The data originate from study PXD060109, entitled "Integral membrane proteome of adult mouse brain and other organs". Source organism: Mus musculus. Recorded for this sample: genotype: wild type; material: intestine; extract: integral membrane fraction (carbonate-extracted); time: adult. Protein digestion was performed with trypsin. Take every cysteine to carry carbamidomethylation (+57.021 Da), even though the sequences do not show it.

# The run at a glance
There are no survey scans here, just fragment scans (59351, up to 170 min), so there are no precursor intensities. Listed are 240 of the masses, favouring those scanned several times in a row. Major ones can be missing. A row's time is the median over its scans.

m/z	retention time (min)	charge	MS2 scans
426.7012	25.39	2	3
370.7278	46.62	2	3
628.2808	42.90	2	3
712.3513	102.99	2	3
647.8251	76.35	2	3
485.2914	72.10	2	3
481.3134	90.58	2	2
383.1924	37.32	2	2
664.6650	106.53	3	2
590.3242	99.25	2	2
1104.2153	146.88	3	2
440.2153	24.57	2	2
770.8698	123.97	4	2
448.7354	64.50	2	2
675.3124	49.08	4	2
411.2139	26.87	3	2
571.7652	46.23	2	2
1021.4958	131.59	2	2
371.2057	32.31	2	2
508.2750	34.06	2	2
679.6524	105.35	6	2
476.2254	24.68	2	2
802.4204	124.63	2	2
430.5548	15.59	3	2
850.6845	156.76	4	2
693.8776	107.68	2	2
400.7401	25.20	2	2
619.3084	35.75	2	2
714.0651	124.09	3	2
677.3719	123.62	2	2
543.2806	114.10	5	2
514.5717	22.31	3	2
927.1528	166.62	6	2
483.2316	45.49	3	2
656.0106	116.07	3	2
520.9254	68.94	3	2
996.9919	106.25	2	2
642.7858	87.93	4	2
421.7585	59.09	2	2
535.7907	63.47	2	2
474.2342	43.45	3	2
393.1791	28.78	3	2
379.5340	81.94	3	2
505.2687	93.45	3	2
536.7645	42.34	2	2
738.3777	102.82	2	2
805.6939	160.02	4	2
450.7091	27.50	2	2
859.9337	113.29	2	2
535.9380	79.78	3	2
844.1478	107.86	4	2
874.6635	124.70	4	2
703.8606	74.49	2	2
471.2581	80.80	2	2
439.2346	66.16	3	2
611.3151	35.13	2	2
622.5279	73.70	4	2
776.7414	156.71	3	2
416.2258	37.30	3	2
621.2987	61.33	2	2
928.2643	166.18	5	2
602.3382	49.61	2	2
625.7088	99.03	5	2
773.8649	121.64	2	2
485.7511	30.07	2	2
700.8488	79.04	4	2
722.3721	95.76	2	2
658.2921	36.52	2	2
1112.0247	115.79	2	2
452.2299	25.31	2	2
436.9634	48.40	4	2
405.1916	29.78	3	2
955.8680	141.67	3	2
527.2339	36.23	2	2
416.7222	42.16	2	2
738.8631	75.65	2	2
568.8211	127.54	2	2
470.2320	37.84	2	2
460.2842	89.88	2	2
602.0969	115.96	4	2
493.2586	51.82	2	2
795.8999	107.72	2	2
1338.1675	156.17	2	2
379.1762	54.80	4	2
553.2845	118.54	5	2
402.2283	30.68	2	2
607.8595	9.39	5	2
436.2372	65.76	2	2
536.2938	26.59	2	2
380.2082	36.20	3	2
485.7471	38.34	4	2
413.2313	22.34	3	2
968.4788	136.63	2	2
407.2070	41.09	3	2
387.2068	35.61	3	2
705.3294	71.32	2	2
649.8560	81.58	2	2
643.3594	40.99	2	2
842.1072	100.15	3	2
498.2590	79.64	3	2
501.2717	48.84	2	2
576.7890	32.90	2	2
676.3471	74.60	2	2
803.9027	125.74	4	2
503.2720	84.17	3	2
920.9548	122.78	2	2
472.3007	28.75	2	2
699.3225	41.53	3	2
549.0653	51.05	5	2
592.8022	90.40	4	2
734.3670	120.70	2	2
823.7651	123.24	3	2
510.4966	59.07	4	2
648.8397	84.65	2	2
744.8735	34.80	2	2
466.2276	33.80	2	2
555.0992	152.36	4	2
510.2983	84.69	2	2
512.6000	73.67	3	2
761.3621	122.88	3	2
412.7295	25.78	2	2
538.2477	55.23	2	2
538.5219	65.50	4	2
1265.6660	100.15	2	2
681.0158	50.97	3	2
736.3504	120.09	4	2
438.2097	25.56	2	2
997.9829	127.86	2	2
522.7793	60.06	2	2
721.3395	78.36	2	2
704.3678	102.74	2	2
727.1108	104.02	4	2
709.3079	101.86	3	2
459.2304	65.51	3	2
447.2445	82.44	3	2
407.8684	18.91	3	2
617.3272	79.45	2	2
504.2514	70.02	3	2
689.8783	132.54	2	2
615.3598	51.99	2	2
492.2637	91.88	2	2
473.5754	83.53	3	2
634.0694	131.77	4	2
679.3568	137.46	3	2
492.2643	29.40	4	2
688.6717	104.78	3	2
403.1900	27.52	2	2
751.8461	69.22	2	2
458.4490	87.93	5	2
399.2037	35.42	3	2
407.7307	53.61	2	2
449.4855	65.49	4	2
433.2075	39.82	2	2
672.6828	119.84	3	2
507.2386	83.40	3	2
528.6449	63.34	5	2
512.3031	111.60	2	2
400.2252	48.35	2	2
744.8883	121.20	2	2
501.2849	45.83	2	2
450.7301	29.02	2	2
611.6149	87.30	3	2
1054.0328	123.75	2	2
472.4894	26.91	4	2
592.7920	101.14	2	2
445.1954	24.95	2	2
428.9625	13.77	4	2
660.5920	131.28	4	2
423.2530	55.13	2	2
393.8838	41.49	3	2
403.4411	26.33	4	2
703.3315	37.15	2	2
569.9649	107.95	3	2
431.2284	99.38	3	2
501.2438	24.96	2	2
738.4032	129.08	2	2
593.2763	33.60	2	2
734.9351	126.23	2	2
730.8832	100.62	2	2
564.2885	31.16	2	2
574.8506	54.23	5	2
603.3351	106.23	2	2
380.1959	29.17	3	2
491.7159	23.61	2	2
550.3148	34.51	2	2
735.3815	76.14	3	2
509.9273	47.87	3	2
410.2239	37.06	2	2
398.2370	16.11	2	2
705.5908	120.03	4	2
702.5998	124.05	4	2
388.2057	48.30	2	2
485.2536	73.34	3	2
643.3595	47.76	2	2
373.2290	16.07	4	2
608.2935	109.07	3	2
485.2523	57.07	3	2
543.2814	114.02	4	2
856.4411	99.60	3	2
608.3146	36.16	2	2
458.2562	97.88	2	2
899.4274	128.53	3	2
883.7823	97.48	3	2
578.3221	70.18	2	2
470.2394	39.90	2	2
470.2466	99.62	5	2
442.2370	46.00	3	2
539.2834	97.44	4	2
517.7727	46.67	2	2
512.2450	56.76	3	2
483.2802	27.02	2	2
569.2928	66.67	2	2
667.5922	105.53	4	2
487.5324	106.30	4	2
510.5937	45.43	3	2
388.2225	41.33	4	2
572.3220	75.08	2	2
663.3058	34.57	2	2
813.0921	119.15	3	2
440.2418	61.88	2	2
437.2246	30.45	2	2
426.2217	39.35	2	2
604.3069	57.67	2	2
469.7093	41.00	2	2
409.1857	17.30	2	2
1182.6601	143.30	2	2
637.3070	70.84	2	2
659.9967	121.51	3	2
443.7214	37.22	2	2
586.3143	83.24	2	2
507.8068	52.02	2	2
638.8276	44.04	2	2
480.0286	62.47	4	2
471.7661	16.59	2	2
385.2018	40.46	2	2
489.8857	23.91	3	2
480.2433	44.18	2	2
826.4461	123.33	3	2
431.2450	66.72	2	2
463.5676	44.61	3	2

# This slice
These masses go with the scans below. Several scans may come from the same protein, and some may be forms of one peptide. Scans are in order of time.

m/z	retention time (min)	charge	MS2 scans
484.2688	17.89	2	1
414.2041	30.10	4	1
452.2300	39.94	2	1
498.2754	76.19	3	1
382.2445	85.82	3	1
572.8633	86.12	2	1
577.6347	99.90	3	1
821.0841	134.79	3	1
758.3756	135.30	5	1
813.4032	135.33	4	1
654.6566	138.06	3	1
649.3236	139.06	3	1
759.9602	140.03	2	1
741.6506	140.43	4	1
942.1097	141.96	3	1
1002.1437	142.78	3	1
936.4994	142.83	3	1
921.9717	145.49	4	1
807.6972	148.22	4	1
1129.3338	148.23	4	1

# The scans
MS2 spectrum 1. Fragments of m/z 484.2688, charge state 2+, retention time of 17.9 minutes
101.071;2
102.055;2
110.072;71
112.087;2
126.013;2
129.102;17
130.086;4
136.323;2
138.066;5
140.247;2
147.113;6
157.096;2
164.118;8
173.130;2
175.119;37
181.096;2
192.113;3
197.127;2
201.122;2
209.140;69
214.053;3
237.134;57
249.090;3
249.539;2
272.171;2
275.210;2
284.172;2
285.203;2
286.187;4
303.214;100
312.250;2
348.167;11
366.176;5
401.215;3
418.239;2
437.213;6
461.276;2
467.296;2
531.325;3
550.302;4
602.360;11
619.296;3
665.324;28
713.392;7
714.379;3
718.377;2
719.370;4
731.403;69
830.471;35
Peptide: HVEAIDKR, probability 0.99
Fragment matches:
101.071;2 "?"
102.055;2 "immonium E"
110.072;71 "immonium H"
112.087;2 "immonium R-NH3"
126.013;2 "?"
129.102;17 "?"
130.086;4 "?"
136.323;2 "?"
138.066;5 "?"
140.247;2 "?"
147.113;6 "?"
157.096;2 "?"
164.118;8 "?"
173.130;2 "?"
175.119;37 "y(1)"
181.096;2 "?"
192.113;3 "?"
197.127;2 "?"
201.122;2 "?"
209.140;69 "a(2)"
214.053;3 "?"
237.134;57 "b(2)"
249.090;3 "?"
249.539;2 "?"
272.171;2 "?"
275.210;2 "?"
284.172;2 "?"
285.203;2 "y(2)-H2O"
286.187;4 "y(2)-NH3"
303.214;100 "y(2)"
312.250;2 "?"
348.167;11 "b(3)-H2O"
366.176;5 "b(3)"
401.215;3 "y(3)-NH3"
418.239;2 "y(3)"
437.213;6 "b(4)"
461.276;2 "?"
467.296;2 "?"
531.325;3 "y(4)"
550.302;4 "b(5)"
602.360;11 "y(5)"
619.296;3 "?"
665.324;28 "b(6)"
713.392;7 "y(6)-H2O"
714.379;3 "y(6)-NH3"
718.377;2 "?"
719.370;4 "?"
731.403;69 "y(6)"
830.471;35 "y(7)"

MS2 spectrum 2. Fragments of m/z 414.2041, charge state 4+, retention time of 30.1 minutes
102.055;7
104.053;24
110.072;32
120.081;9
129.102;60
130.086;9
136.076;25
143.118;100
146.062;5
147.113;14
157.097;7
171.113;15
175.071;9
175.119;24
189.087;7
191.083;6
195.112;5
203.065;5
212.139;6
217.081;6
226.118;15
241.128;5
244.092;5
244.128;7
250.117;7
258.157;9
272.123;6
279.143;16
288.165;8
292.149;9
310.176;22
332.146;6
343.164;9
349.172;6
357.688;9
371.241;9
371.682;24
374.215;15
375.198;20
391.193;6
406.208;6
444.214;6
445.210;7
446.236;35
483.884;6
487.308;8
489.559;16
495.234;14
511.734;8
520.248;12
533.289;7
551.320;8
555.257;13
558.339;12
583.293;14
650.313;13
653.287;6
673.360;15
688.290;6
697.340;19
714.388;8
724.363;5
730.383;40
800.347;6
Peptide: GLDSNKNEVNHAAER, probability 0.99
Fragment matches:
102.055;7 "immonium E"
104.053;24 "?"
110.072;32 "immonium H"
120.081;9 "?"
129.102;60 "?"
130.086;9 "?"
136.076;25 "?"
143.118;100 "a(2)"
146.062;5 "?"
147.113;14 "?"
157.097;7 "?"
171.113;15 "b(2)"
175.071;9 "?"
175.119;24 "y(1)"
189.087;7 "?"
191.083;6 "?"
195.112;5 "?"
203.065;5 "?"
212.139;6 "?"
217.081;6 "?"
226.118;15 "?"
241.128;5 "?"
244.092;5 "?"
244.128;7 "?"
250.117;7 "?"
258.157;9 "?"
272.123;6 "internal AAE"
279.143;16 "?"
288.165;8 "?"
292.149;9 "y(5)++"
310.176;22 "?"
332.146;6 "?"
343.164;9 "?"
349.172;6 "y(6)++"
357.688;9 "?"
371.241;9 "?"
371.682;24 "?"
374.215;15 "?"
375.198;20 "y(3)"
391.193;6 "?"
406.208;6 "?"
444.214;6 "?"
445.210;7 "?"
446.236;35 "y(4)"
483.884;6 "?"
487.308;8 "?"
489.559;16 "?"
495.234;14 "y(13)+++"
511.734;8 "y(9)-NH3++"
520.248;12 "y(9)++"
533.289;7 "?"
551.320;8 "?"
555.257;13 "?"
558.339;12 "?"
583.293;14 "y(5)"
650.313;13 "?"
653.287;6 "?"
673.360;15 "?"
688.290;6 "?"
697.340;19 "y(6)"
714.388;8 "?"
724.363;5 "?"
730.383;40 "?"
800.347;6 "?"

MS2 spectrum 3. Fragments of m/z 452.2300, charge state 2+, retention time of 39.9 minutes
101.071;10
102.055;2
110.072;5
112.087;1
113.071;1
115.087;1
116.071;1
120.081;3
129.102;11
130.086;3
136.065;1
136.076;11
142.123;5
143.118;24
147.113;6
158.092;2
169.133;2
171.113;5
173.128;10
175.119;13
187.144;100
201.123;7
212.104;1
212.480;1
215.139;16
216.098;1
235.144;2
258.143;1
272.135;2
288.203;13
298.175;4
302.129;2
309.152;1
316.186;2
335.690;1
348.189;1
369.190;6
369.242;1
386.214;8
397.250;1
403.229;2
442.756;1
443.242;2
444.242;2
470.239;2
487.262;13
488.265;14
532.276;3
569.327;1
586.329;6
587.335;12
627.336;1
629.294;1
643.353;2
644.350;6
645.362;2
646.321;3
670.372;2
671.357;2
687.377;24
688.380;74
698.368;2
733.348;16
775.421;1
Peptide: GLSNEDIR, probability 0.99
Fragment matches:
101.071;10 "?"
102.055;2 "immonium E"
110.072;5 "?"
112.087;1 "immonium R-NH3"
113.071;1 "?"
115.087;1 "?"
116.071;1 "?"
120.081;3 "?"
129.102;11 "?"
130.086;3 "?"
136.065;1 "?"
136.076;11 "?"
142.123;5 "?"
143.118;24 "a(2)"
147.113;6 "?"
158.092;2 "y(1)-NH3"
169.133;2 "?"
171.113;5 "b(2)"
173.128;10 "?"
175.119;13 "y(1)"
187.144;100 "?"
201.123;7 "?"
212.104;1 "?"
212.480;1 "?"
215.139;16 "?"
216.098;1 "?"
235.144;2 "?"
258.143;1 "b(3)"
272.135;2 "?"
288.203;13 "y(2)"
298.175;4 "?"
302.129;2 "?"
309.152;1 "?"
316.186;2 "?"
335.690;1 "?"
348.189;1 "?"
369.190;6 "?"
369.242;1 "?"
386.214;8 "?"
397.250;1 "?"
403.229;2 "y(3)"
442.756;1 "?"
443.242;2 "?"
444.242;2 "?"
470.239;2 "?"
487.262;13 "?"
488.265;14 "?"
532.276;3 "y(4)"
569.327;1 "?"
586.329;6 "?"
587.335;12 "?"
627.336;1 "?"
629.294;1 "y(5)-NH3"
643.353;2 "?"
644.350;6 "?"
645.362;2 "?"
646.321;3 "y(5)"
670.372;2 "?"
671.357;2 "?"
687.377;24 "?"
688.380;74 "?"
698.368;2 "?"
733.348;16 "y(6)"
775.421;1 "?"

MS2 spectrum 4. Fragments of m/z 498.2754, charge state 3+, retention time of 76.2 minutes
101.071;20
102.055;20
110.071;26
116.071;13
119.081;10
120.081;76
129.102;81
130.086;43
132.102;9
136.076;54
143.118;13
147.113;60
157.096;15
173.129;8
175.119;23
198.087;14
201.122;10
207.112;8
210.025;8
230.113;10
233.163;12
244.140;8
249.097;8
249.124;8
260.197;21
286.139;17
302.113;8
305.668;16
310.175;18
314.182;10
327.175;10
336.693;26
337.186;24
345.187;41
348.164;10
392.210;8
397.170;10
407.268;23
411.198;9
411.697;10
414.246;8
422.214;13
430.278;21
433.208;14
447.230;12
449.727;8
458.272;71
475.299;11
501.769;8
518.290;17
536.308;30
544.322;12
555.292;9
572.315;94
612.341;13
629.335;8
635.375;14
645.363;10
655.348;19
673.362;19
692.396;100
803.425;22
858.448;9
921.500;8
Peptide: RSTLNTQGVEFLK, probability 0.99
Fragment matches:
101.071;20 "immonium Q"
102.055;20 "immonium E"
110.071;26 "?"
116.071;13 "?"
119.081;10 "?"
120.081;76 "immonium F"
129.102;81 "y(1)-H2O"
130.086;43 "y(1)-NH3"
132.102;9 "?"
136.076;54 "?"
143.118;13 "?"
147.113;60 "y(1)"
157.096;15 "internal GV"
173.129;8 "?"
175.119;23 "?"
198.087;14 "?"
201.122;10 "?"
207.112;8 "?"
210.025;8 "?"
230.113;10 "internal TQ"
233.163;12 "?"
244.140;8 "b(2)"
249.097;8 "?"
249.124;8 "?"
260.197;21 "y(2)"
286.139;17 "internal GVE"
302.113;8 "?"
305.668;16 "?"
310.175;18 "?"
314.182;10 "?"
327.175;10 "b(3)-H2O"
336.693;26 "?"
337.186;24 "b(6)++"
345.187;41 "b(3)"
348.164;10 "?"
392.210;8 "b(7)-H2O++"
397.170;10 "?"
407.268;23 "y(3)"
411.198;9 "?"
411.697;10 "?"
414.246;8 "?"
422.214;13 "?"
430.278;21 "a(4)"
433.208;14 "internal GVEF"
447.230;12 "?"
449.727;8 "?"
458.272;71 "b(4)"
475.299;11 "?"
501.769;8 "?"
518.290;17 "?"
536.308;30 "y(4)"
544.322;12 "a(5)"
555.292;9 "b(5)-NH3"
572.315;94 "b(5)"
612.341;13 "?"
629.335;8 "?"
635.375;14 "y(5)"
645.363;10 "a(6)"
655.348;19 "b(6)-H2O"
673.362;19 "b(6)"
692.396;100 "y(6)"
803.425;22 "y(7)-NH3"
858.448;9 "b(8)"
921.500;8 "y(8)"

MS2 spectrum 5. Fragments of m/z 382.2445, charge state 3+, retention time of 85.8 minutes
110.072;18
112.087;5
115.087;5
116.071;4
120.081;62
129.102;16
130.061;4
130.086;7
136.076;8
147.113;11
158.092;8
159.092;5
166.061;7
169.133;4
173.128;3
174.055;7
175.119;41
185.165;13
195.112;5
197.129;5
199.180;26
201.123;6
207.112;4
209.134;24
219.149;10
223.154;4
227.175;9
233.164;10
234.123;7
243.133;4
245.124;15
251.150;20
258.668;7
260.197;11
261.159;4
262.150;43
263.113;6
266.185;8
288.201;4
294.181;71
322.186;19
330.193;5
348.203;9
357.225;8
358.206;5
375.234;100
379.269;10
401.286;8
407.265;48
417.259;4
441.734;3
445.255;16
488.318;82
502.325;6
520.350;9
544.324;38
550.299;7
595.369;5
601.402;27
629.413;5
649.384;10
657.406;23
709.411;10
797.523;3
Peptide: LHPPVLLISR, probability 0.99
Fragment matches:
110.072;18 "immonium H"
112.087;5 "immonium R-NH3"
115.087;5 "?"
116.071;4 "?"
120.081;62 "?"
129.102;16 "?"
130.061;4 "?"
130.086;7 "?"
136.076;8 "?"
147.113;11 "?"
158.092;8 "y(1)-NH3"
159.092;5 "?"
166.061;7 "?"
169.133;4 "internal PV-CO"
173.128;3 "internal IS-CO"
174.055;7 "?"
175.119;41 "y(1)"
185.165;13 "?"
195.112;5 "internal PP"
197.129;5 "internal PV"
199.180;26 "internal LL-CO"
201.123;6 "internal IS"
207.112;4 "?"
209.134;24 "?"
219.149;10 "?"
223.154;4 "a(2)"
227.175;9 "internal LL"
233.164;10 "?"
234.123;7 "?"
243.133;4 "?"
245.124;15 "y(2)-NH3"
251.150;20 "b(2)"
258.668;7 "?"
260.197;11 "?"
261.159;4 "?"
262.150;43 "y(2)"
263.113;6 "?"
266.185;8 "?"
288.201;4 "?"
294.181;71 "internal PPV"
322.186;19 "?"
330.193;5 "b(3)-H2O"
348.203;9 "b(3)"
357.225;8 "y(3)-H2O"
358.206;5 "y(3)-NH3"
375.234;100 "y(3)"
379.269;10 "?"
401.286;8 "?"
407.265;48 "internal PPVL"
417.259;4 "a(4)"
441.734;3 "?"
445.255;16 "b(4)"
488.318;82 "y(4)"
502.325;6 "?"
520.350;9 "internal PPVLL"
544.324;38 "b(5)"
550.299;7 "?"
595.369;5 "?"
601.402;27 "y(5)"
629.413;5 "a(6)"
649.384;10 "?"
657.406;23 "b(6)"
709.411;10 "?"
797.523;3 "y(7)"

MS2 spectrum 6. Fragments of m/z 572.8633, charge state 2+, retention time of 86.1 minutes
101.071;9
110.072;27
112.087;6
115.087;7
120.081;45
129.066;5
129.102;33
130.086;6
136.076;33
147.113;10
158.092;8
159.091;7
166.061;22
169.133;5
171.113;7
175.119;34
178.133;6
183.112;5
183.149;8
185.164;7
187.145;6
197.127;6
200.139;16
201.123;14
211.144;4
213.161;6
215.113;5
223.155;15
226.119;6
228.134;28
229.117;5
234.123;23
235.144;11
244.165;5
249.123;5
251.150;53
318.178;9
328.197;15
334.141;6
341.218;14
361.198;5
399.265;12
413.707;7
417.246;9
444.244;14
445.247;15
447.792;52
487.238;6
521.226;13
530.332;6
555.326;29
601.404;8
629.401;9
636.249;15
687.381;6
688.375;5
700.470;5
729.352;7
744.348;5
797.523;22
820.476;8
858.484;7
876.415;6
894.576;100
Same neutral mass as scan 5, at another charge and at about the same time. The peaks in common include that scan's b(2), y(1), y(5) and y(7).
Peptide: LHPPVLLISR, probability 0.99
Fragment matches:
101.071;9 "?"
110.072;27 "immonium H"
112.087;6 "immonium R-NH3"
115.087;7 "?"
120.081;45 "?"
129.066;5 "?"
129.102;33 "?"
130.086;6 "?"
136.076;33 "?"
147.113;10 "?"
158.092;8 "y(1)-NH3"
159.091;7 "?"
166.061;22 "?"
169.133;5 "?"
171.113;7 "?"
175.119;34 "y(1)"
178.133;6 "?"
183.112;5 "?"
183.149;8 "?"
185.164;7 "?"
187.145;6 "?"
197.127;6 "?"
200.139;16 "?"
201.123;14 "?"
211.144;4 "?"
213.161;6 "?"
215.113;5 "?"
223.155;15 "a(2)"
226.119;6 "?"
228.134;28 "?"
229.117;5 "?"
234.123;23 "?"
235.144;11 "?"
244.165;5 "?"
249.123;5 "?"
251.150;53 "b(2)"
318.178;9 "?"
328.197;15 "?"
334.141;6 "?"
341.218;14 "?"
361.198;5 "?"
399.265;12 "y(7)++"
413.707;7 "?"
417.246;9 "?"
444.244;14 "?"
445.247;15 "?"
447.792;52 "y(8)++"
487.238;6 "?"
521.226;13 "?"
530.332;6 "?"
555.326;29 "?"
601.404;8 "y(5)"
629.401;9 "?"
636.249;15 "?"
687.381;6 "?"
688.375;5 "?"
700.470;5 "y(6)"
729.352;7 "?"
744.348;5 "?"
797.523;22 "y(7)"
820.476;8 "?"
858.484;7 "?"
876.415;6 "?"
894.576;100 "y(8)"
Probable second peptide in the scan: VKDRDDFPIVLVGNK, 3+, precursor 572.32. Ions: y(1) 147.113, y(3) 318.178, y(4) 417.246, y(5) 530.332, y(6) 629.401, b(6) 729.352, b(7) 876.415

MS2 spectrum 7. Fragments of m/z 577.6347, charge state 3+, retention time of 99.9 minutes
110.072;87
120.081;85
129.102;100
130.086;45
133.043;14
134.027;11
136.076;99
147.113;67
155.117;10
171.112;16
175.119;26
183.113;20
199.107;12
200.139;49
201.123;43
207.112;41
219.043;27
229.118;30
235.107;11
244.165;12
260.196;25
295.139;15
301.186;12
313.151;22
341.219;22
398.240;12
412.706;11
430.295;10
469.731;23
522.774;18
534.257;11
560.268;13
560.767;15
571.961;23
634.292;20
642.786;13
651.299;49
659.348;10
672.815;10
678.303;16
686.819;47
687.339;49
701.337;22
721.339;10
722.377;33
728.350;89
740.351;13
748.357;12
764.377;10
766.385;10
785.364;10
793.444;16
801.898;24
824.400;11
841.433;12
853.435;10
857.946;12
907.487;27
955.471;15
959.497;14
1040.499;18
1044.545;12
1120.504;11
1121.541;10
Peptide: KACDLVHNFTDAVIK, probability 0.99
Fragment matches:
110.072;87 "immonium H"
120.081;85 "immonium F"
129.102;100 "y(1)-H2O"
130.086;45 "y(1)-NH3"
133.043;14 "immonium C(cam)"
134.027;11 "?"
136.076;99 "?"
147.113;67 "y(1)"
155.117;10 "?"
171.112;16 "internal AV"
175.119;26 "?"
183.113;20 "b(2)-NH3"
199.107;12 "?"
200.139;49 "b(2)"
201.123;43 "internal DL-CO"
207.112;41 "?"
219.043;27 "?"
229.118;30 "internal DL"
235.107;11 "?"
244.165;12 "?"
260.196;25 "y(2)"
295.139;15 "?"
301.186;12 "?"
313.151;22 "?"
341.219;22 "?"
398.240;12 "?"
412.706;11 "b(7)++"
430.295;10 "y(4)"
469.731;23 "b(8)++"
522.774;18 "y(9)++"
534.257;11 "b(9)-H2O++"
560.268;13 "?"
560.767;15 "?"
571.961;23 "precursor-NH3+++"
634.292;20 "?"
642.786;13 "b(11)-NH3++"
651.299;49 "b(11)++"
659.348;10 "a(6)"
672.815;10 "?"
678.303;16 "b(12)-NH3++"
686.819;47 "b(12)++"
687.339;49 "b(6)"
701.337;22 "?"
721.339;10 "?"
722.377;33 "?"
728.350;89 "?"
740.351;13 "?"
748.357;12 "?"
764.377;10 "?"
766.385;10 "y(13)++"
785.364;10 "?"
793.444;16 "y(7)"
801.898;24 "y(14)++"
824.400;11 "b(7)"
841.433;12 "?"
853.435;10 "?"
857.946;12 "?"
907.487;27 "y(8)"
955.471;15 "?"
959.497;14 "?"
1040.499;18 "?"
1044.545;12 "y(9)"
1120.504;11 "?"
1121.541;10 "?"

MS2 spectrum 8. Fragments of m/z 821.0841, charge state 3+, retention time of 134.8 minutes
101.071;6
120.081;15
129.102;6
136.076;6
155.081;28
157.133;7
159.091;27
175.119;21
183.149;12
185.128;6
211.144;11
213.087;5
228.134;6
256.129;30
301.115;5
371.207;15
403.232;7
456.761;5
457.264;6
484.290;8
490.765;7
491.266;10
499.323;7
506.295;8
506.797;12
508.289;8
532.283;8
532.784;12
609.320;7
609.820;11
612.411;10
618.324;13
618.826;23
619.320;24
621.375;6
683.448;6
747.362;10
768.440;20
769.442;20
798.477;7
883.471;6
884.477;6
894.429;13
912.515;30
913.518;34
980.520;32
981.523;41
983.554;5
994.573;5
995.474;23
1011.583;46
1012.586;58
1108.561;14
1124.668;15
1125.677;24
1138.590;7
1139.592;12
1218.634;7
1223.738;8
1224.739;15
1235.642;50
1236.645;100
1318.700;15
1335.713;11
Peptide: ALWLSDNQSQPLLTFQTDIDR, probability 0.99
Fragment matches:
101.071;6 "immonium Q"
120.081;15 "immonium F"
129.102;6 "?"
136.076;6 "?"
155.081;28 "?"
157.133;7 "a(2)"
159.091;27 "immonium W"
175.119;21 "y(1)"
183.149;12 "?"
185.128;6 "b(2)"
211.144;11 "?"
213.087;5 "?"
228.134;6 "?"
256.129;30 "?"
301.115;5 "?"
371.207;15 "b(3)"
403.232;7 "y(3)"
456.761;5 "?"
457.264;6 "?"
484.290;8 "b(4)"
490.765;7 "?"
491.266;10 "?"
499.323;7 "?"
506.295;8 "?"
506.797;12 "?"
508.289;8 "?"
532.283;8 "?"
532.784;12 "?"
609.320;7 "?"
609.820;11 "?"
612.411;10 "?"
618.324;13 "?"
618.826;23 "?"
619.320;24 "?"
621.375;6 "?"
683.448;6 "?"
747.362;10 "y(6)"
768.440;20 "?"
769.442;20 "?"
798.477;7 "?"
883.471;6 "?"
884.477;6 "?"
894.429;13 "y(7)"
912.515;30 "?"
913.518;34 "?"
980.520;32 "?"
981.523;41 "?"
983.554;5 "?"
994.573;5 "?"
995.474;23 "y(8)"
1011.583;46 "?"
1012.586;58 "?"
1108.561;14 "y(9)"
1124.668;15 "?"
1125.677;24 "?"
1138.590;7 "?"
1139.592;12 "?"
1218.634;7 "?"
1223.738;8 "?"
1224.739;15 "?"
1235.642;50 "?"
1236.645;100 "?"
1318.700;15 "y(11)"
1335.713;11 "?"
Probable second peptide in the scan: KGTVLLADNVIVPGTPDFLAYVR, 3+, precursor 820.13. Ions: b(5) 499.323, y(4) 508.289, b(6) 612.411, y(5) 621.375, b(7) 683.448, y(6) 768.440, b(8) 798.477, y(7) 883.471, b(9) 912.515, y(8) 980.520, b(10) 1011.583, b(11) 1124.668, y(10) 1138.590, b(12) 1223.738, y(11) 1235.642

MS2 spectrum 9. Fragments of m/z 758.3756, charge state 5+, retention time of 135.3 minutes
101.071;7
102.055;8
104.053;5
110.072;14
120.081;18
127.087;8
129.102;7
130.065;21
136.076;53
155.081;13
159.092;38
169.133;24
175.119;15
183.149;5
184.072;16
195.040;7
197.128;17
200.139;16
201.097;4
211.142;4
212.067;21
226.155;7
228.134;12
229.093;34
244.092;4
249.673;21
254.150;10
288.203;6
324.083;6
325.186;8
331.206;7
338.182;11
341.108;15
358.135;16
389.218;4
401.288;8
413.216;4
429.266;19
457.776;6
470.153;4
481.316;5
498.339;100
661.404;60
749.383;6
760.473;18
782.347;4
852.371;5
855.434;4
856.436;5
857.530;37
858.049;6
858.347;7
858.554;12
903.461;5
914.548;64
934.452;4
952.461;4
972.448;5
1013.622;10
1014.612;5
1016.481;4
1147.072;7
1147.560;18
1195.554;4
Peptide: NNEESMQFITHLGHDFHDVHLSWVGPVYPILR, probability 0.90
Fragment matches:
101.071;7 "immonium Q"
102.055;8 "immonium E"
104.053;5 "immonium M"
110.072;14 "immonium H"
120.081;18 "immonium F"
127.087;8 "internal GP-CO"
129.102;7 "?"
130.065;21 "?"
136.076;53 "immonium Y"
155.081;13 "internal GP"
159.092;38 "immonium W"
169.133;24 "internal PV-CO"
175.119;15 "y(1)"
183.149;5 "internal PI-CO"
184.072;16 "?"
195.040;7 "?"
197.128;17 "internal PV"
200.139;16 "?"
201.097;4 "a(2)"
211.142;4 "internal PI"
212.067;21 "b(2)-NH3"
226.155;7 "?"
228.134;12 "?"
229.093;34 "b(2)"
244.092;4 "internal NE"
249.673;21 "y(4)++"
254.150;10 "internal VGP"
288.203;6 "y(2)"
324.083;6 "?"
325.186;8 "?"
331.206;7 "y(5)++"
338.182;11 "internal HLS"
341.108;15 "b(3)-NH3"
358.135;16 "b(3)"
389.218;4 "internal QFI"
401.288;8 "y(3)"
413.216;4 "?"
429.266;19 "y(7)++"
457.776;6 "y(8)++"
470.153;4 "b(4)-NH3"
481.316;5 "y(4)-NH3"
498.339;100 "y(4)"
661.404;60 "y(5)"
749.383;6 "?"
760.473;18 "y(6)"
782.347;4 "?"
852.371;5 "?"
855.434;4 "?"
856.436;5 "?"
857.530;37 "y(7)"
858.049;6 "?"
858.347;7 "?"
858.554;12 "?"
903.461;5 "?"
914.548;64 "y(8)"
934.452;4 "?"
952.461;4 "?"
972.448;5 "?"
1013.622;10 "y(9)"
1014.612;5 "?"
1016.481;4 "?"
1147.072;7 "?"
1147.560;18 "?"
1195.554;4 "?"

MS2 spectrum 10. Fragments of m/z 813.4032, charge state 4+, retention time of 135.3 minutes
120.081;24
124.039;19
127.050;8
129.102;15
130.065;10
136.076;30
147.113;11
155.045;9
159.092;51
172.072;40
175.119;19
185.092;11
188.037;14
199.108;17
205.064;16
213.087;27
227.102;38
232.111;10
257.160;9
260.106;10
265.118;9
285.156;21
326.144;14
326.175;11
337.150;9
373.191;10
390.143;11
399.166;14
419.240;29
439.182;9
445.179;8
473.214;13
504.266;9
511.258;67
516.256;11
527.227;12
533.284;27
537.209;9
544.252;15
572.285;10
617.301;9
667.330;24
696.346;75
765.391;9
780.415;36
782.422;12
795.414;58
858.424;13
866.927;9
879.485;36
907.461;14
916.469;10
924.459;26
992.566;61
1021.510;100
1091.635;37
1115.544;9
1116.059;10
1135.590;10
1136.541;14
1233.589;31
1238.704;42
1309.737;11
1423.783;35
Peptide: GNICVISIFGVHHNPSVWPDPEVYNPFR, probability 0.99
Fragment matches:
120.081;24 "immonium F"
124.039;19 "?"
127.050;8 "?"
129.102;15 "?"
130.065;10 "?"
136.076;30 "immonium Y"
147.113;11 "?"
155.045;9 "b(2)-NH3"
159.092;51 "immonium W"
172.072;40 "b(2)"
175.119;19 "y(1)"
185.092;11 "internal PS"
188.037;14 "?"
199.108;17 "internal PE-CO"
205.064;16 "?"
213.087;27 "internal PD"
227.102;38 "internal PE"
232.111;10 "internal CV-CO"
257.160;9 "a(3)"
260.106;10 "internal CV"
265.118;9 "?"
285.156;21 "b(3)"
326.144;14 "?"
326.175;11 "?"
337.150;9 "?"
373.191;10 "internal ICV"
390.143;11 "?"
399.166;14 "internal WPD"
419.240;29 "y(3)"
439.182;9 "internal PDPE"
445.179;8 "?"
473.214;13 "?"
504.266;9 "?"
511.258;67 "y(8)++"
516.256;11 "y(4)-NH3"
527.227;12 "b(5)-NH3"
533.284;27 "y(4)"
537.209;9 "?"
544.252;15 "b(5)"
572.285;10 "?"
617.301;9 "y(10)++"
667.330;24 "?"
696.346;75 "y(5)"
765.391;9 "?"
780.415;36 "?"
782.422;12 "?"
795.414;58 "y(6)"
858.424;13 "b(16)-NH3++"
866.927;9 "b(16)++"
879.485;36 "?"
907.461;14 "b(17)-H2O++"
916.469;10 "b(17)++"
924.459;26 "y(7)"
992.566;61 "?"
1021.510;100 "y(8)"
1091.635;37 "?"
1115.544;9 "b(20)++"
1116.059;10 "?"
1135.590;10 "?"
1136.541;14 "y(9)"
1233.589;31 "y(10)"
1238.704;42 "?"
1309.737;11 "?"
1423.783;35 "?"

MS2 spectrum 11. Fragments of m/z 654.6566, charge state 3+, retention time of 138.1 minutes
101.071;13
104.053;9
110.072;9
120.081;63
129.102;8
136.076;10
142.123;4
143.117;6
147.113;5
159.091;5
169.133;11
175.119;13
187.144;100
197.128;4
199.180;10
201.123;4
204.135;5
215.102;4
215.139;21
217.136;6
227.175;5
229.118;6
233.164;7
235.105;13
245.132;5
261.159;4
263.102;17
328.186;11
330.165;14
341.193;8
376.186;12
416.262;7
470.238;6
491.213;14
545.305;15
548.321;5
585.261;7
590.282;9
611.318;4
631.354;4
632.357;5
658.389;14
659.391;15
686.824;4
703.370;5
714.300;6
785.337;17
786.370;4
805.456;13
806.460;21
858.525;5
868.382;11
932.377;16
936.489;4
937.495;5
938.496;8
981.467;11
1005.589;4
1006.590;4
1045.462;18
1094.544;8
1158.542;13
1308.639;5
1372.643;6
Peptide: TLDFIDVLLM[Oxidation]AEDEHGK, probability 0.99
Fragment matches:
101.071;13 "?"
104.053;9 "immonium M"
110.072;9 "immonium H"
120.081;63 "immonium F"
129.102;8 "y(1)-H2O"
136.076;10 "?"
142.123;4 "?"
143.117;6 "?"
147.113;5 "y(1)"
159.091;5 "?"
169.133;11 "?"
175.119;13 "?"
187.144;100 "a(2)"
197.128;4 "b(2)-H2O"
199.180;10 "?"
201.123;4 "internal LD-CO"
204.135;5 "y(2)"
215.102;4 "internal DV"
215.139;21 "b(2)"
217.136;6 "?"
227.175;5 "?"
229.118;6 "internal LD"
233.164;7 "internal FI-CO"
235.105;13 "internal DF-CO"
245.132;5 "?"
261.159;4 "internal FI"
263.102;17 "internal DF"
328.186;11 "internal IDV"
330.165;14 "b(3)"
341.193;8 "y(3)"
376.186;12 "internal LDF"
416.262;7 "?"
470.238;6 "y(4)"
491.213;14 "internal DFID"
545.305;15 "?"
548.321;5 "?"
585.261;7 "y(5)"
590.282;9 "?"
611.318;4 "?"
631.354;4 "?"
632.357;5 "?"
658.389;14 "?"
659.391;15 "?"
686.824;4 "y(12)++"
703.370;5 "?"
714.300;6 "y(6)"
785.337;17 "y(7)"
786.370;4 "?"
805.456;13 "?"
806.460;21 "?"
858.525;5 "?"
868.382;11 "y(8)-CH4SO"
932.377;16 "y(8)"
936.489;4 "?"
937.495;5 "?"
938.496;8 "?"
981.467;11 "y(9)-CH4SO"
1005.589;4 "?"
1006.590;4 "?"
1045.462;18 "y(9)"
1094.544;8 "y(10)-CH4SO"
1158.542;13 "y(10)"
1308.639;5 "y(12)-CH4SO"
1372.643;6 "y(12)"
Probable second peptide in the scan: LIPHTVLTFMFLEQLR, 3+, precursor 653.37. Ions: y(1) 175.119, b(2) 227.175, y(3) 416.262, y(4) 545.305, y(5) 658.389, y(6) 805.456

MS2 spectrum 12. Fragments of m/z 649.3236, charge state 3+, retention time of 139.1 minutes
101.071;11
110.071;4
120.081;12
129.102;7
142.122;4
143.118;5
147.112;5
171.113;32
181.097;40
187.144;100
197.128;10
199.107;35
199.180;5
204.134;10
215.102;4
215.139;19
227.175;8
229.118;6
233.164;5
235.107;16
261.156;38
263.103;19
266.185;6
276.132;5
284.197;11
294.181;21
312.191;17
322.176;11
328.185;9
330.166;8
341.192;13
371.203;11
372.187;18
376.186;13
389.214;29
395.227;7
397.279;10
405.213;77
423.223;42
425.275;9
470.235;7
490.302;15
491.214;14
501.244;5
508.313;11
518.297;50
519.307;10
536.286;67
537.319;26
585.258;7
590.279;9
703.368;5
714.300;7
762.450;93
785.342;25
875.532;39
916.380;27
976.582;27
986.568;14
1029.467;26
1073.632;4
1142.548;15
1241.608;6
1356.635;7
Against scan 11, the neutral mass is about 16.00 Da lighter. Recurring here: that scan's b(3), y(1), y(2), y(3), y(4), y(5), y(6) and y(7). Shifted by that mass: scan 11's y(8) to 916.380, y(9) to 1029.467, y(10) to 1142.548, y(12) to 1356.635.
Peptide: TLDFIDVLLMAEDEHGK, probability 0.99
Fragment matches:
101.071;11 "?"
110.071;4 "immonium H"
120.081;12 "immonium F"
129.102;7 "y(1)-H2O"
142.122;4 "?"
143.118;5 "?"
147.112;5 "y(1)"
171.113;32 "?"
181.097;40 "?"
187.144;100 "a(2)"
197.128;10 "b(2)-H2O"
199.107;35 "?"
199.180;5 "?"
204.134;10 "y(2)"
215.102;4 "?"
215.139;19 "b(2)"
227.175;8 "?"
229.118;6 "?"
233.164;5 "?"
235.107;16 "?"
261.156;38 "?"
263.103;19 "?"
266.185;6 "?"
276.132;5 "?"
284.197;11 "?"
294.181;21 "?"
312.191;17 "?"
322.176;11 "?"
328.185;9 "internal IDV"
330.166;8 "b(3)"
341.192;13 "y(3)"
371.203;11 "?"
372.187;18 "?"
376.186;13 "internal LDF"
389.214;29 "?"
395.227;7 "?"
397.279;10 "?"
405.213;77 "?"
423.223;42 "?"
425.275;9 "?"
470.235;7 "y(4)"
490.302;15 "?"
491.214;14 "internal DFID"
501.244;5 "?"
508.313;11 "?"
518.297;50 "?"
519.307;10 "?"
536.286;67 "?"
537.319;26 "?"
585.258;7 "y(5)"
590.279;9 "?"
703.368;5 "?"
714.300;7 "y(6)"
762.450;93 "?"
785.342;25 "y(7)"
875.532;39 "?"
916.380;27 "y(8)"
976.582;27 "?"
986.568;14 "?"
1029.467;26 "y(9)"
1073.632;4 "?"
1142.548;15 "y(10)"
1241.608;6 "y(11)"
1356.635;7 "y(12)"

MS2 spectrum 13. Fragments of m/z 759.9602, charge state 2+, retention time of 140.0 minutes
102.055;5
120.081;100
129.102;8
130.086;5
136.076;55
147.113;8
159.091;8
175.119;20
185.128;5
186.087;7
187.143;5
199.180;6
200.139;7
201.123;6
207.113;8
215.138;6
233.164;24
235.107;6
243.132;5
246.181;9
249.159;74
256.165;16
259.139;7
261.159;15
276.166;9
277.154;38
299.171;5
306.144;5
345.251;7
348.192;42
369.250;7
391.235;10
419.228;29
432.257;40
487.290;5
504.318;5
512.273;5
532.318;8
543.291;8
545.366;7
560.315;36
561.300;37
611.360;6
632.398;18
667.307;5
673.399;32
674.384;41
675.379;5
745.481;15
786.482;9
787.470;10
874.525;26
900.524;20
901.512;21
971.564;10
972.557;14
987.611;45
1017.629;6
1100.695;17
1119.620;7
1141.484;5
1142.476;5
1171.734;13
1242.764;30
Peptide: YIAAILELSSLVVK, probability 0.99
Fragment matches:
102.055;5 "immonium E"
120.081;100 "?"
129.102;8 "y(1)-H2O"
130.086;5 "y(1)-NH3"
136.076;55 "immonium Y"
147.113;8 "y(1)"
159.091;8 "?"
175.119;20 "?"
185.128;5 "internal IA"
186.087;7 "?"
187.143;5 "?"
199.180;6 "?"
200.139;7 "?"
201.123;6 "internal LS"
207.113;8 "?"
215.138;6 "internal LE-CO"
233.164;24 "?"
235.107;6 "?"
243.132;5 "internal LE"
246.181;9 "y(2)"
249.159;74 "a(2)"
256.165;16 "internal IAA"
259.139;7 "?"
261.159;15 "?"
276.166;9 "?"
277.154;38 "b(2)"
299.171;5 "?"
306.144;5 "?"
345.251;7 "y(3)"
348.192;42 "b(3)"
369.250;7 "internal IAAI"
391.235;10 "a(4)"
419.228;29 "b(4)"
432.257;40 "?"
487.290;5 "?"
504.318;5 "a(5)"
512.273;5 "?"
532.318;8 "b(5)"
543.291;8 "?"
545.366;7 "y(5)"
560.315;36 "?"
561.300;37 "?"
611.360;6 "?"
632.398;18 "y(6)"
667.307;5 "?"
673.399;32 "?"
674.384;41 "?"
675.379;5 "?"
745.481;15 "y(7)"
786.482;9 "?"
787.470;10 "?"
874.525;26 "y(8)"
900.524;20 "?"
901.512;21 "?"
971.564;10 "?"
972.557;14 "?"
987.611;45 "y(9)"
1017.629;6 "?"
1100.695;17 "y(10)"
1119.620;7 "?"
1141.484;5 "?"
1142.476;5 "?"
1171.734;13 "y(11)"
1242.764;30 "y(12)"

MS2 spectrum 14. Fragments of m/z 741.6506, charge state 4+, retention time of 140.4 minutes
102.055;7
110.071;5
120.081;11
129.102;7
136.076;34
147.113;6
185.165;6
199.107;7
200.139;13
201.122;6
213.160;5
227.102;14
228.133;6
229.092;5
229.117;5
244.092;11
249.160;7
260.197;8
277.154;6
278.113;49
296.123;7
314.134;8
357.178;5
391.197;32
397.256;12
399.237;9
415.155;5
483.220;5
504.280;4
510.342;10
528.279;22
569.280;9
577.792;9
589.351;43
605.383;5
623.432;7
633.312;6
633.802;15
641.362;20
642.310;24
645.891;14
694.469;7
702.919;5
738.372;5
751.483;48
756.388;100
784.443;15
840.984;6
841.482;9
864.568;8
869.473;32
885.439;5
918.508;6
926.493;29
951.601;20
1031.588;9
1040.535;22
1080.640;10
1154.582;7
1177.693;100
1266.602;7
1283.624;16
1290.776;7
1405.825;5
Peptide: RLEELDLGNNEIYNLPESIGALLHLK, probability 0.99
Fragment matches:
102.055;7 "immonium E"
110.071;5 "immonium H"
120.081;11 "?"
129.102;7 "y(1)-H2O"
136.076;34 "immonium Y"
147.113;6 "y(1)"
185.165;6 "?"
199.107;7 "internal PE-CO"
200.139;13 "internal NL-CO"
201.122;6 "internal SI"
213.160;5 "?"
227.102;14 "internal PE"
228.133;6 "internal NL"
229.092;5 "internal NN"
229.117;5 "internal LD"
244.092;11 "internal NE"
249.160;7 "internal IY-CO"
260.197;8 "y(2)"
277.154;6 "internal IY"
278.113;49 "internal YN"
296.123;7 "internal PES-H2O"
314.134;8 "internal PES"
357.178;5 "internal NEI"
391.197;32 "internal IYN"
397.256;12 "y(3)"
399.237;9 "b(3)"
415.155;5 "internal GNNE"
483.220;5 "?"
504.280;4 "internal IYNL"
510.342;10 "y(4)"
528.279;22 "b(4)"
569.280;9 "b(10)-NH3++"
577.792;9 "b(10)++"
589.351;43 "y(11)++"
605.383;5 "?"
623.432;7 "?"
633.312;6 "b(11)-H2O++"
633.802;15 "b(11)-NH3++"
641.362;20 "b(5)"
642.310;24 "b(11)++"
645.891;14 "y(12)++"
694.469;7 "y(6)"
702.919;5 "y(13)++"
738.372;5 "b(6)-H2O"
751.483;48 "y(7)"
756.388;100 "b(6)"
784.443;15 "y(14)++"
840.984;6 "y(15)++"
841.482;9 "a(7)"
864.568;8 "y(8)"
869.473;32 "b(7)"
885.439;5 "b(15)-NH3++"
918.508;6 "?"
926.493;29 "b(8)"
951.601;20 "y(9)"
1031.588;9 "?"
1040.535;22 "b(9)"
1080.640;10 "y(10)"
1154.582;7 "b(10)"
1177.693;100 "y(11)"
1266.602;7 "b(11)-NH3"
1283.624;16 "b(11)"
1290.776;7 "y(12)"
1405.825;5 "?"

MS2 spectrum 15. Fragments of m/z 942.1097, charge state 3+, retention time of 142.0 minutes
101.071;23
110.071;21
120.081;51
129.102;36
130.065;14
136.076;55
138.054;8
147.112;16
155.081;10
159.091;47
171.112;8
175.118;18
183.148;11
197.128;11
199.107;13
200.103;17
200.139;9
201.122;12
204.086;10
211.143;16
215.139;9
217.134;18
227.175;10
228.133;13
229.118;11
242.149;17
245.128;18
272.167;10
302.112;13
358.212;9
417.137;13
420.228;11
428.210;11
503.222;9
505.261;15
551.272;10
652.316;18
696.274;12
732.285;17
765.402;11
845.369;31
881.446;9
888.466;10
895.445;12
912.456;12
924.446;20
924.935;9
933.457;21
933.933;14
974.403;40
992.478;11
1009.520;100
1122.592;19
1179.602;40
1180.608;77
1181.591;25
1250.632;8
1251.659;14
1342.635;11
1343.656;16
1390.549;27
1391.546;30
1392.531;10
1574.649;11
Peptide: DRDSEEIEWDDLAQLPFLTMCIK, probability 0.99
Fragment matches:
101.071;23 "immonium Q"
110.071;21 "?"
120.081;51 "immonium F"
129.102;36 "y(1)-H2O"
130.065;14 "?"
136.076;55 "?"
138.054;8 "?"
147.112;16 "y(1)"
155.081;10 "?"
159.091;47 "immonium W"
171.112;8 "?"
175.118;18 "?"
183.148;11 "?"
197.128;11 "?"
199.107;13 "?"
200.103;17 "?"
200.139;9 "?"
201.122;12 "?"
204.086;10 "?"
211.143;16 "?"
215.139;9 "?"
217.134;18 "?"
227.175;10 "?"
228.133;13 "?"
229.118;11 "?"
242.149;17 "?"
245.128;18 "?"
272.167;10 "?"
302.112;13 "?"
358.212;9 "internal LPF"
417.137;13 "internal WDD"
420.228;11 "y(3)"
428.210;11 "internal DLAQ"
503.222;9 "?"
505.261;15 "y(8)++"
551.272;10 "y(4)"
652.316;18 "y(5)"
696.274;12 "?"
732.285;17 "b(6)"
765.402;11 "y(6)"
845.369;31 "b(7)"
881.446;9 "?"
888.466;10 "?"
895.445;12 "y(7)-NH3"
912.456;12 "y(7)"
924.446;20 "?"
924.935;9 "?"
933.457;21 "?"
933.933;14 "?"
974.403;40 "b(8)"
992.478;11 "y(8)-NH3"
1009.520;100 "y(8)"
1122.592;19 "y(9)"
1179.602;40 "?"
1180.608;77 "?"
1181.591;25 "?"
1250.632;8 "?"
1251.659;14 "?"
1342.635;11 "?"
1343.656;16 "?"
1390.549;27 "b(11)"
1391.546;30 "b(11) M+1"
1392.531;10 "?"
1574.649;11 "b(13)"

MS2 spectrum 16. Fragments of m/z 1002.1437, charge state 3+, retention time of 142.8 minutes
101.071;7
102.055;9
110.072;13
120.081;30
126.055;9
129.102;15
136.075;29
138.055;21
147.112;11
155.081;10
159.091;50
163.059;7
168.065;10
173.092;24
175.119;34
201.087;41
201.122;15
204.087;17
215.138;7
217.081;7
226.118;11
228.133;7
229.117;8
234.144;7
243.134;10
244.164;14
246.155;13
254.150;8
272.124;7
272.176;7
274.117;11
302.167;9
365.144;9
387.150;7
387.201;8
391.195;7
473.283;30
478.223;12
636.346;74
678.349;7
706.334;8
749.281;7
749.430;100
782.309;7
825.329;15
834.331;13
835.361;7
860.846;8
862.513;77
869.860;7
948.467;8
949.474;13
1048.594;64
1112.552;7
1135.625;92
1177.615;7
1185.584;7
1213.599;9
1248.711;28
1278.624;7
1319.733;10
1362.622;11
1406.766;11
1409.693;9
Peptide: AEADTFM[Oxidation]FGGHDTTTSALSWILYNLAR, probability 0.99
Fragment matches:
101.071;7 "?"
102.055;9 "immonium E"
110.072;13 "immonium H"
120.081;30 "immonium F"
126.055;9 "?"
129.102;15 "?"
136.075;29 "immonium Y"
138.055;21 "?"
147.112;11 "?"
155.081;10 "?"
159.091;50 "immonium W"
163.059;7 "?"
168.065;10 "?"
173.092;24 "a(2)"
175.119;34 "y(1)"
201.087;41 "b(2)"
201.122;15 "internal LS"
204.087;17 "?"
215.138;7 "?"
217.081;7 "internal DT"
226.118;11 "?"
228.133;7 "internal NL"
229.117;8 "?"
234.144;7 "?"
243.134;10 "?"
244.164;14 "?"
246.155;13 "y(2)"
254.150;8 "?"
272.124;7 "b(3)"
272.176;7 "?"
274.117;11 "internal SW"
302.167;9 "?"
365.144;9 "?"
387.150;7 "b(4)"
387.201;8 "internal LSW"
391.195;7 "internal LYN"
473.283;30 "y(4)"
478.223;12 "?"
636.346;74 "y(5)"
678.349;7 "?"
706.334;8 "?"
749.281;7 "?"
749.430;100 "y(6)"
782.309;7 "b(7)"
825.329;15 "?"
834.331;13 "b(16)-H2O++"
835.361;7 "?"
860.846;8 "?"
862.513;77 "y(7)"
869.860;7 "b(17)-H2O++"
948.467;8 "?"
949.474;13 "?"
1048.594;64 "y(8)"
1112.552;7 "?"
1135.625;92 "y(9)"
1177.615;7 "?"
1185.584;7 "y(21)++"
1213.599;9 "?"
1248.711;28 "y(10)"
1278.624;7 "?"
1319.733;10 "?"
1362.622;11 "?"
1406.766;11 "y(12)"
1409.693;9 "?"

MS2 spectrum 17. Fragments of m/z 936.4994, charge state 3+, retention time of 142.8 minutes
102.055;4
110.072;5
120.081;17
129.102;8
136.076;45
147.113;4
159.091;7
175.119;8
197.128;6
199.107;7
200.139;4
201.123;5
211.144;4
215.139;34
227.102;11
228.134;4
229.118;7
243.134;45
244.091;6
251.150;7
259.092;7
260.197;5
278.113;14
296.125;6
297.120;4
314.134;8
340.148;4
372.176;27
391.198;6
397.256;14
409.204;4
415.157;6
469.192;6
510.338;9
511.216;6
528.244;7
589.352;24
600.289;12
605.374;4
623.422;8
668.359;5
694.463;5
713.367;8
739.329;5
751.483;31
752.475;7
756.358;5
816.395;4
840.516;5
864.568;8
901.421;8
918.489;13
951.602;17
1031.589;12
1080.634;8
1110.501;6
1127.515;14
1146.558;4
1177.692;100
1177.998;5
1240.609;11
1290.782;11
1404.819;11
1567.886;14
Compared with scan 14, the neutral mass is about 156.10 Da lighter. Shared peaks include that scan's y(6), y(7), y(8), y(9), y(10), y(11), y(11)++ and y(12). Moved by the same mass: scan 14's b(3) to 243.134 (b(2) here), b(4) to 372.176 (b(3) here), b(6) to 600.289 (b(5) here), b(7) to 713.367 (b(6) here), b(11) to 1127.515 (b(10) here).
Peptide: LEELDLGNNEIYNLPESIGALLHLK, probability 0.99
Fragment matches:
102.055;4 "immonium E"
110.072;5 "immonium H"
120.081;17 "?"
129.102;8 "y(1)-H2O"
136.076;45 "immonium Y"
147.113;4 "y(1)"
159.091;7 "?"
175.119;8 "?"
197.128;6 "?"
199.107;7 "internal PE-CO"
200.139;4 "internal NL-CO"
201.123;5 "internal SI"
211.144;4 "internal LP"
215.139;34 "a(2)"
227.102;11 "internal PE"
228.134;4 "internal NL"
229.118;7 "internal LD"
243.134;45 "b(2)"
244.091;6 "internal NE"
251.150;7 "internal LH"
259.092;7 "internal EE"
260.197;5 "y(2)"
278.113;14 "internal YN"
296.125;6 "internal PES-H2O"
297.120;4 "?"
314.134;8 "internal PES"
340.148;4 "?"
372.176;27 "b(3)"
391.198;6 "internal IYN"
397.256;14 "y(3)"
409.204;4 "?"
415.157;6 "internal GNNE"
469.192;6 "?"
510.338;9 "y(4)"
511.216;6 "?"
528.244;7 "?"
589.352;24 "y(11)++"
600.289;12 "b(5)"
605.374;4 "?"
623.422;8 "y(5)"
668.359;5 "?"
694.463;5 "y(6)"
713.367;8 "b(6)"
739.329;5 "?"
751.483;31 "y(7)"
752.475;7 "?"
756.358;5 "?"
816.395;4 "?"
840.516;5 "?"
864.568;8 "y(8)"
901.421;8 "?"
918.489;13 "?"
951.602;17 "y(9)"
1031.589;12 "?"
1080.634;8 "y(10)"
1110.501;6 "b(10)-NH3"
1127.515;14 "b(10)"
1146.558;4 "?"
1177.692;100 "y(11)"
1177.998;5 "?"
1240.609;11 "b(11)"
1290.782;11 "y(12)"
1404.819;11 "y(13)"
1567.886;14 "y(14)"

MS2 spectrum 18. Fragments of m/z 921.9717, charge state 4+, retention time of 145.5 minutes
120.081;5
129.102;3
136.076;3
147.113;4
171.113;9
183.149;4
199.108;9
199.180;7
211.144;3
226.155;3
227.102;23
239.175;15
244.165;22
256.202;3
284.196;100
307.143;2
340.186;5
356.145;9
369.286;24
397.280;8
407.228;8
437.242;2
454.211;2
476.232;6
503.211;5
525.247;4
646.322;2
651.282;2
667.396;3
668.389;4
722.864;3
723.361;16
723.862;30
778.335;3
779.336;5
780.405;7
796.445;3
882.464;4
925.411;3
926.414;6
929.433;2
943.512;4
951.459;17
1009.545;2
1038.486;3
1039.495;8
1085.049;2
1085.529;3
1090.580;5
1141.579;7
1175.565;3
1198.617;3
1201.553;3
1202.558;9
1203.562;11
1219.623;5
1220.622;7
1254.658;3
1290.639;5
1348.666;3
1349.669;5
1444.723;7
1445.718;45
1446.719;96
Peptide: LPPEIANFMQLVELDVSRNDIPEIPESIAFCK, probability 0.90
Fragment matches:
120.081;5 "immonium F"
129.102;3 "y(1)-H2O"
136.076;3 "?"
147.113;4 "y(1)"
171.113;9 "?"
183.149;4 "a(2)"
199.108;9 "?"
199.180;7 "?"
211.144;3 "b(2)"
226.155;3 "?"
227.102;23 "?"
239.175;15 "?"
244.165;22 "?"
256.202;3 "?"
284.196;100 "?"
307.143;2 "y(2)"
340.186;5 "?"
356.145;9 "?"
369.286;24 "?"
397.280;8 "?"
407.228;8 "?"
437.242;2 "b(4)"
454.211;2 "y(3)"
476.232;6 "y(8)++"
503.211;5 "?"
525.247;4 "y(4)"
646.322;2 "?"
651.282;2 "?"
667.396;3 "?"
668.389;4 "?"
722.864;3 "?"
723.361;16 "?"
723.862;30 "?"
778.335;3 "?"
779.336;5 "?"
780.405;7 "?"
796.445;3 "?"
882.464;4 "b(8)"
925.411;3 "?"
926.414;6 "?"
929.433;2 "?"
943.512;4 "?"
951.459;17 "y(8)"
1009.545;2 "?"
1038.486;3 "?"
1039.495;8 "?"
1085.049;2 "?"
1085.529;3 "?"
1090.580;5 "?"
1141.579;7 "b(10)"
1175.565;3 "y(10)-H2O"
1198.617;3 "?"
1201.553;3 "?"
1202.558;9 "?"
1203.562;11 "?"
1219.623;5 "?"
1220.622;7 "?"
1254.658;3 "b(11)"
1290.639;5 "y(11)"
1348.666;3 "?"
1349.669;5 "?"
1444.723;7 "?"
1445.718;45 "?"
1446.719;96 "?"

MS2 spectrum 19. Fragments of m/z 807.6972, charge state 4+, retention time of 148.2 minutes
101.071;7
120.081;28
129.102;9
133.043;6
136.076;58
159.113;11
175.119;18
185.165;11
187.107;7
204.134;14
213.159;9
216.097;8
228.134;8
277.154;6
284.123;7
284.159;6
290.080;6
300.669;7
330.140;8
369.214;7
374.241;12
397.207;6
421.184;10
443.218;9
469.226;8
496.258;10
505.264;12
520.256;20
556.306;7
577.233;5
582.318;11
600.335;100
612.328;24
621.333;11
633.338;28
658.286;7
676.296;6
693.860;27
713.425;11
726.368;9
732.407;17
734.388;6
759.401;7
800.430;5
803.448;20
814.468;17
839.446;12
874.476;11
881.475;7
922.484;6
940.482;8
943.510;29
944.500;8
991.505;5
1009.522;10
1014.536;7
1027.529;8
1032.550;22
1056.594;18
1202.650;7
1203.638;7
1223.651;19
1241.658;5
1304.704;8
Peptide: LPEEISGLTSLTYLVISQNLLETIPEGIGK, probability 0.99
Fragment matches:
101.071;7 "immonium Q"
120.081;28 "?"
129.102;9 "y(1)-H2O"
133.043;6 "?"
136.076;58 "immonium Y"
159.113;11 "y(3)++"
175.119;18 "?"
185.165;11 "internal LV-CO"
187.107;7 "y(2)-NH3"
204.134;14 "y(2)"
213.159;9 "internal LV"
216.097;8 "internal SQ"
228.134;8 "internal NL"
277.154;6 "internal YL"
284.123;7 "internal PEG"
284.159;6 "?"
290.080;6 "?"
300.669;7 "y(6)++"
330.140;8 "internal SQN"
369.214;7 "?"
374.241;12 "y(4)"
397.207;6 "internal IPEG"
421.184;10 "?"
443.218;9 "?"
469.226;8 "b(4)"
496.258;10 "?"
505.264;12 "?"
520.256;20 "?"
556.306;7 "?"
577.233;5 "?"
582.318;11 "b(5)"
600.335;100 "y(6)"
612.328;24 "?"
621.333;11 "?"
633.338;28 "?"
658.286;7 "?"
676.296;6 "?"
693.860;27 "?"
713.425;11 "y(7)"
726.368;9 "b(7)"
732.407;17 "?"
734.388;6 "?"
759.401;7 "?"
800.430;5 "?"
803.448;20 "precursor-NH3++++"
814.468;17 "y(8)"
839.446;12 "b(8)"
874.476;11 "?"
881.475;7 "?"
922.484;6 "b(9)-H2O"
940.482;8 "?"
943.510;29 "y(9)"
944.500;8 "?"
991.505;5 "?"
1009.522;10 "b(10)-H2O"
1014.536;7 "?"
1027.529;8 "b(10)"
1032.550;22 "?"
1056.594;18 "y(10)"
1202.650;7 "?"
1203.638;7 "?"
1223.651;19 "b(12)-H2O"
1241.658;5 "b(12)"
1304.704;8 "?"
Probable second peptide in the scan: SVCETVLM[Oxidation]DFDALVQAQTGLGTAAVIVMDR, 4+, precursor 807.40. Ions: y(1) 175.119, y(3) 421.184, y(4) 520.256, b(5) 577.233, y(5) 633.338, b(6) 676.296, y(6) 732.407, y(8) 874.476, y(10) 1032.550, y(12) 1202.650

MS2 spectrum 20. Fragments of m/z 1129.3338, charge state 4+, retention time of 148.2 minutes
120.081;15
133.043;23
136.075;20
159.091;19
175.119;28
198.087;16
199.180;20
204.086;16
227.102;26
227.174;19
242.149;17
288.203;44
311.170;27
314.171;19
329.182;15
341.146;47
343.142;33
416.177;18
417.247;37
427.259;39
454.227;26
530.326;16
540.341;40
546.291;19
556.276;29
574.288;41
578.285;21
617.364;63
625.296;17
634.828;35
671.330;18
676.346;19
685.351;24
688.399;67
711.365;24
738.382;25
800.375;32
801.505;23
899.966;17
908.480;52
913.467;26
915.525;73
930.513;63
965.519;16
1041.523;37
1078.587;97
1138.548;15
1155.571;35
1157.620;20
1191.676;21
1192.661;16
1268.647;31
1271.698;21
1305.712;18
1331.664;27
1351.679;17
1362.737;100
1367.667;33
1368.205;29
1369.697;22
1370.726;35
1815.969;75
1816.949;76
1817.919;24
Peptide: LPESFPELQNLTCLSVNDISLQSLPENIGNLYNLASLELR, probability 0.99
Fragment matches:
120.081;15 "immonium F"
133.043;23 "immonium C(cam)"
136.075;20 "immonium Y"
159.091;19 "?"
175.119;28 "y(1)"
198.087;16 "?"
199.180;20 "?"
204.086;16 "?"
227.102;26 "internal PE"
227.174;19 "?"
242.149;17 "internal LQ"
288.203;44 "y(2)"
311.170;27 "internal NLT-H2O"
314.171;19 "?"
329.182;15 "internal NLT"
341.146;47 "internal PEN"
343.142;33 "?"
416.177;18 "internal SVND"
417.247;37 "y(3)"
427.259;39 "?"
454.227;26 "internal LPEN"
530.326;16 "y(4)"
540.341;40 "?"
546.291;19 "a(5)"
556.276;29 "b(5)-H2O"
574.288;41 "b(5)"
578.285;21 "?"
617.364;63 "y(5)"
625.296;17 "internal PENIGN"
634.828;35 "?"
671.330;18 "b(6)"
676.346;19 "?"
685.351;24 "?"
688.399;67 "y(6)"
711.365;24 "?"
738.382;25 "?"
800.375;32 "b(7)"
801.505;23 "?"
899.966;17 "y(16)-NH3++"
908.480;52 "y(16)++"
913.467;26 "b(8)"
915.525;73 "y(8)"
930.513;63 "?"
965.519;16 "?"
1041.523;37 "b(9)"
1078.587;97 "y(9)"
1138.548;15 "b(10)-NH3"
1155.571;35 "b(10)"
1157.620;20 "?"
1191.676;21 "y(10)"
1192.661;16 "?"
1268.647;31 "b(11)"
1271.698;21 "?"
1305.712;18 "y(11)"
1331.664;27 "?"
1351.679;17 "b(12)-H2O"
1362.737;100 "y(12)"
1367.667;33 "?"
1368.205;29 "?"
1369.697;22 "b(12)"
1370.726;35 "?"
1815.969;75 "y(16)"
1816.949;76 "?"
1817.919;24 "?"

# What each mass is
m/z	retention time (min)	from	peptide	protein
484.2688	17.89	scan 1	HVEAIDKR	Lrrc1
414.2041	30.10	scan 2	GLDSNKNEVNHAAER	Lrrc1
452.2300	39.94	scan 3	GLSNEDIR	Cyp4f13
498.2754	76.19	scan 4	RSTLNTQGVEFLK	Cyp4f13
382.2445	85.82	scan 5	LHPPVLLISR	Cyp4f13
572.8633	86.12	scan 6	LHPPVLLISR	Cyp4f13
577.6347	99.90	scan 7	KACDLVHNFTDAVIK	Cyp4f13
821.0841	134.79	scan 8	ALWLSDNQSQPLLTFQTDIDR	Lrrc1
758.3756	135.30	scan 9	NNEESMQFITHLGHDFHDVHLSWVGPVYPILR	Cyp4f13
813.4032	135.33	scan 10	GNICVISIFGVHHNPSVWPDPEVYNPFR	Cyp4f13
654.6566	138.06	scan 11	TLDFIDVLLM[Oxidation]AEDEHGK	Cyp4f13
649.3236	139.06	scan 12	TLDFIDVLLMAEDEHGK	Cyp4f13
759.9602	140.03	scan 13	YIAAILELSSLVVK	Cyp4f13
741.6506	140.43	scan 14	RLEELDLGNNEIYNLPESIGALLHLK	Lrrc1
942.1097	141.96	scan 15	DRDSEEIEWDDLAQLPFLTMCIK	Cyp4f13
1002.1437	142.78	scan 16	AEADTFM[Oxidation]FGGHDTTTSALSWILYNLAR	Cyp4f13
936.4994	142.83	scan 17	LEELDLGNNEIYNLPESIGALLHLK	Lrrc1
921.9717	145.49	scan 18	LPPEIANFMQLVELDVSRNDIPEIPESIAFCK	Lrrc1
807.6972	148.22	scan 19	LPEEISGLTSLTYLVISQNLLETIPEGIGK	Lrrc1
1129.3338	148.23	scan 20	LPESFPELQNLTCLSVNDISLQSLPENIGNLYNLASLELR	Lrrc1

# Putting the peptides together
- Scans 1, 2, 8, 14, 17, 18, 19 and 20: 8 peptides of Leucine-rich repeat-containing protein 1 (Lrrc1, Q80VQ1). These scans cover residues 13-20, 74-105, 120-159, 175-200, 235-264, 384-404 and 505-519 of its 524 residues.
- Scans 3, 4, 5, 6, 7, 9, 10, 11, 12, 13, 15 and 16: 10 peptides of Cytochrome P450 CYP4F13 (Cyp4f13, Q99N19). These scans cover residues 69-100, 221-234, 258-272, 275-287, 294-345, 363-385, 390-399 and 416-443 of its 523 residues.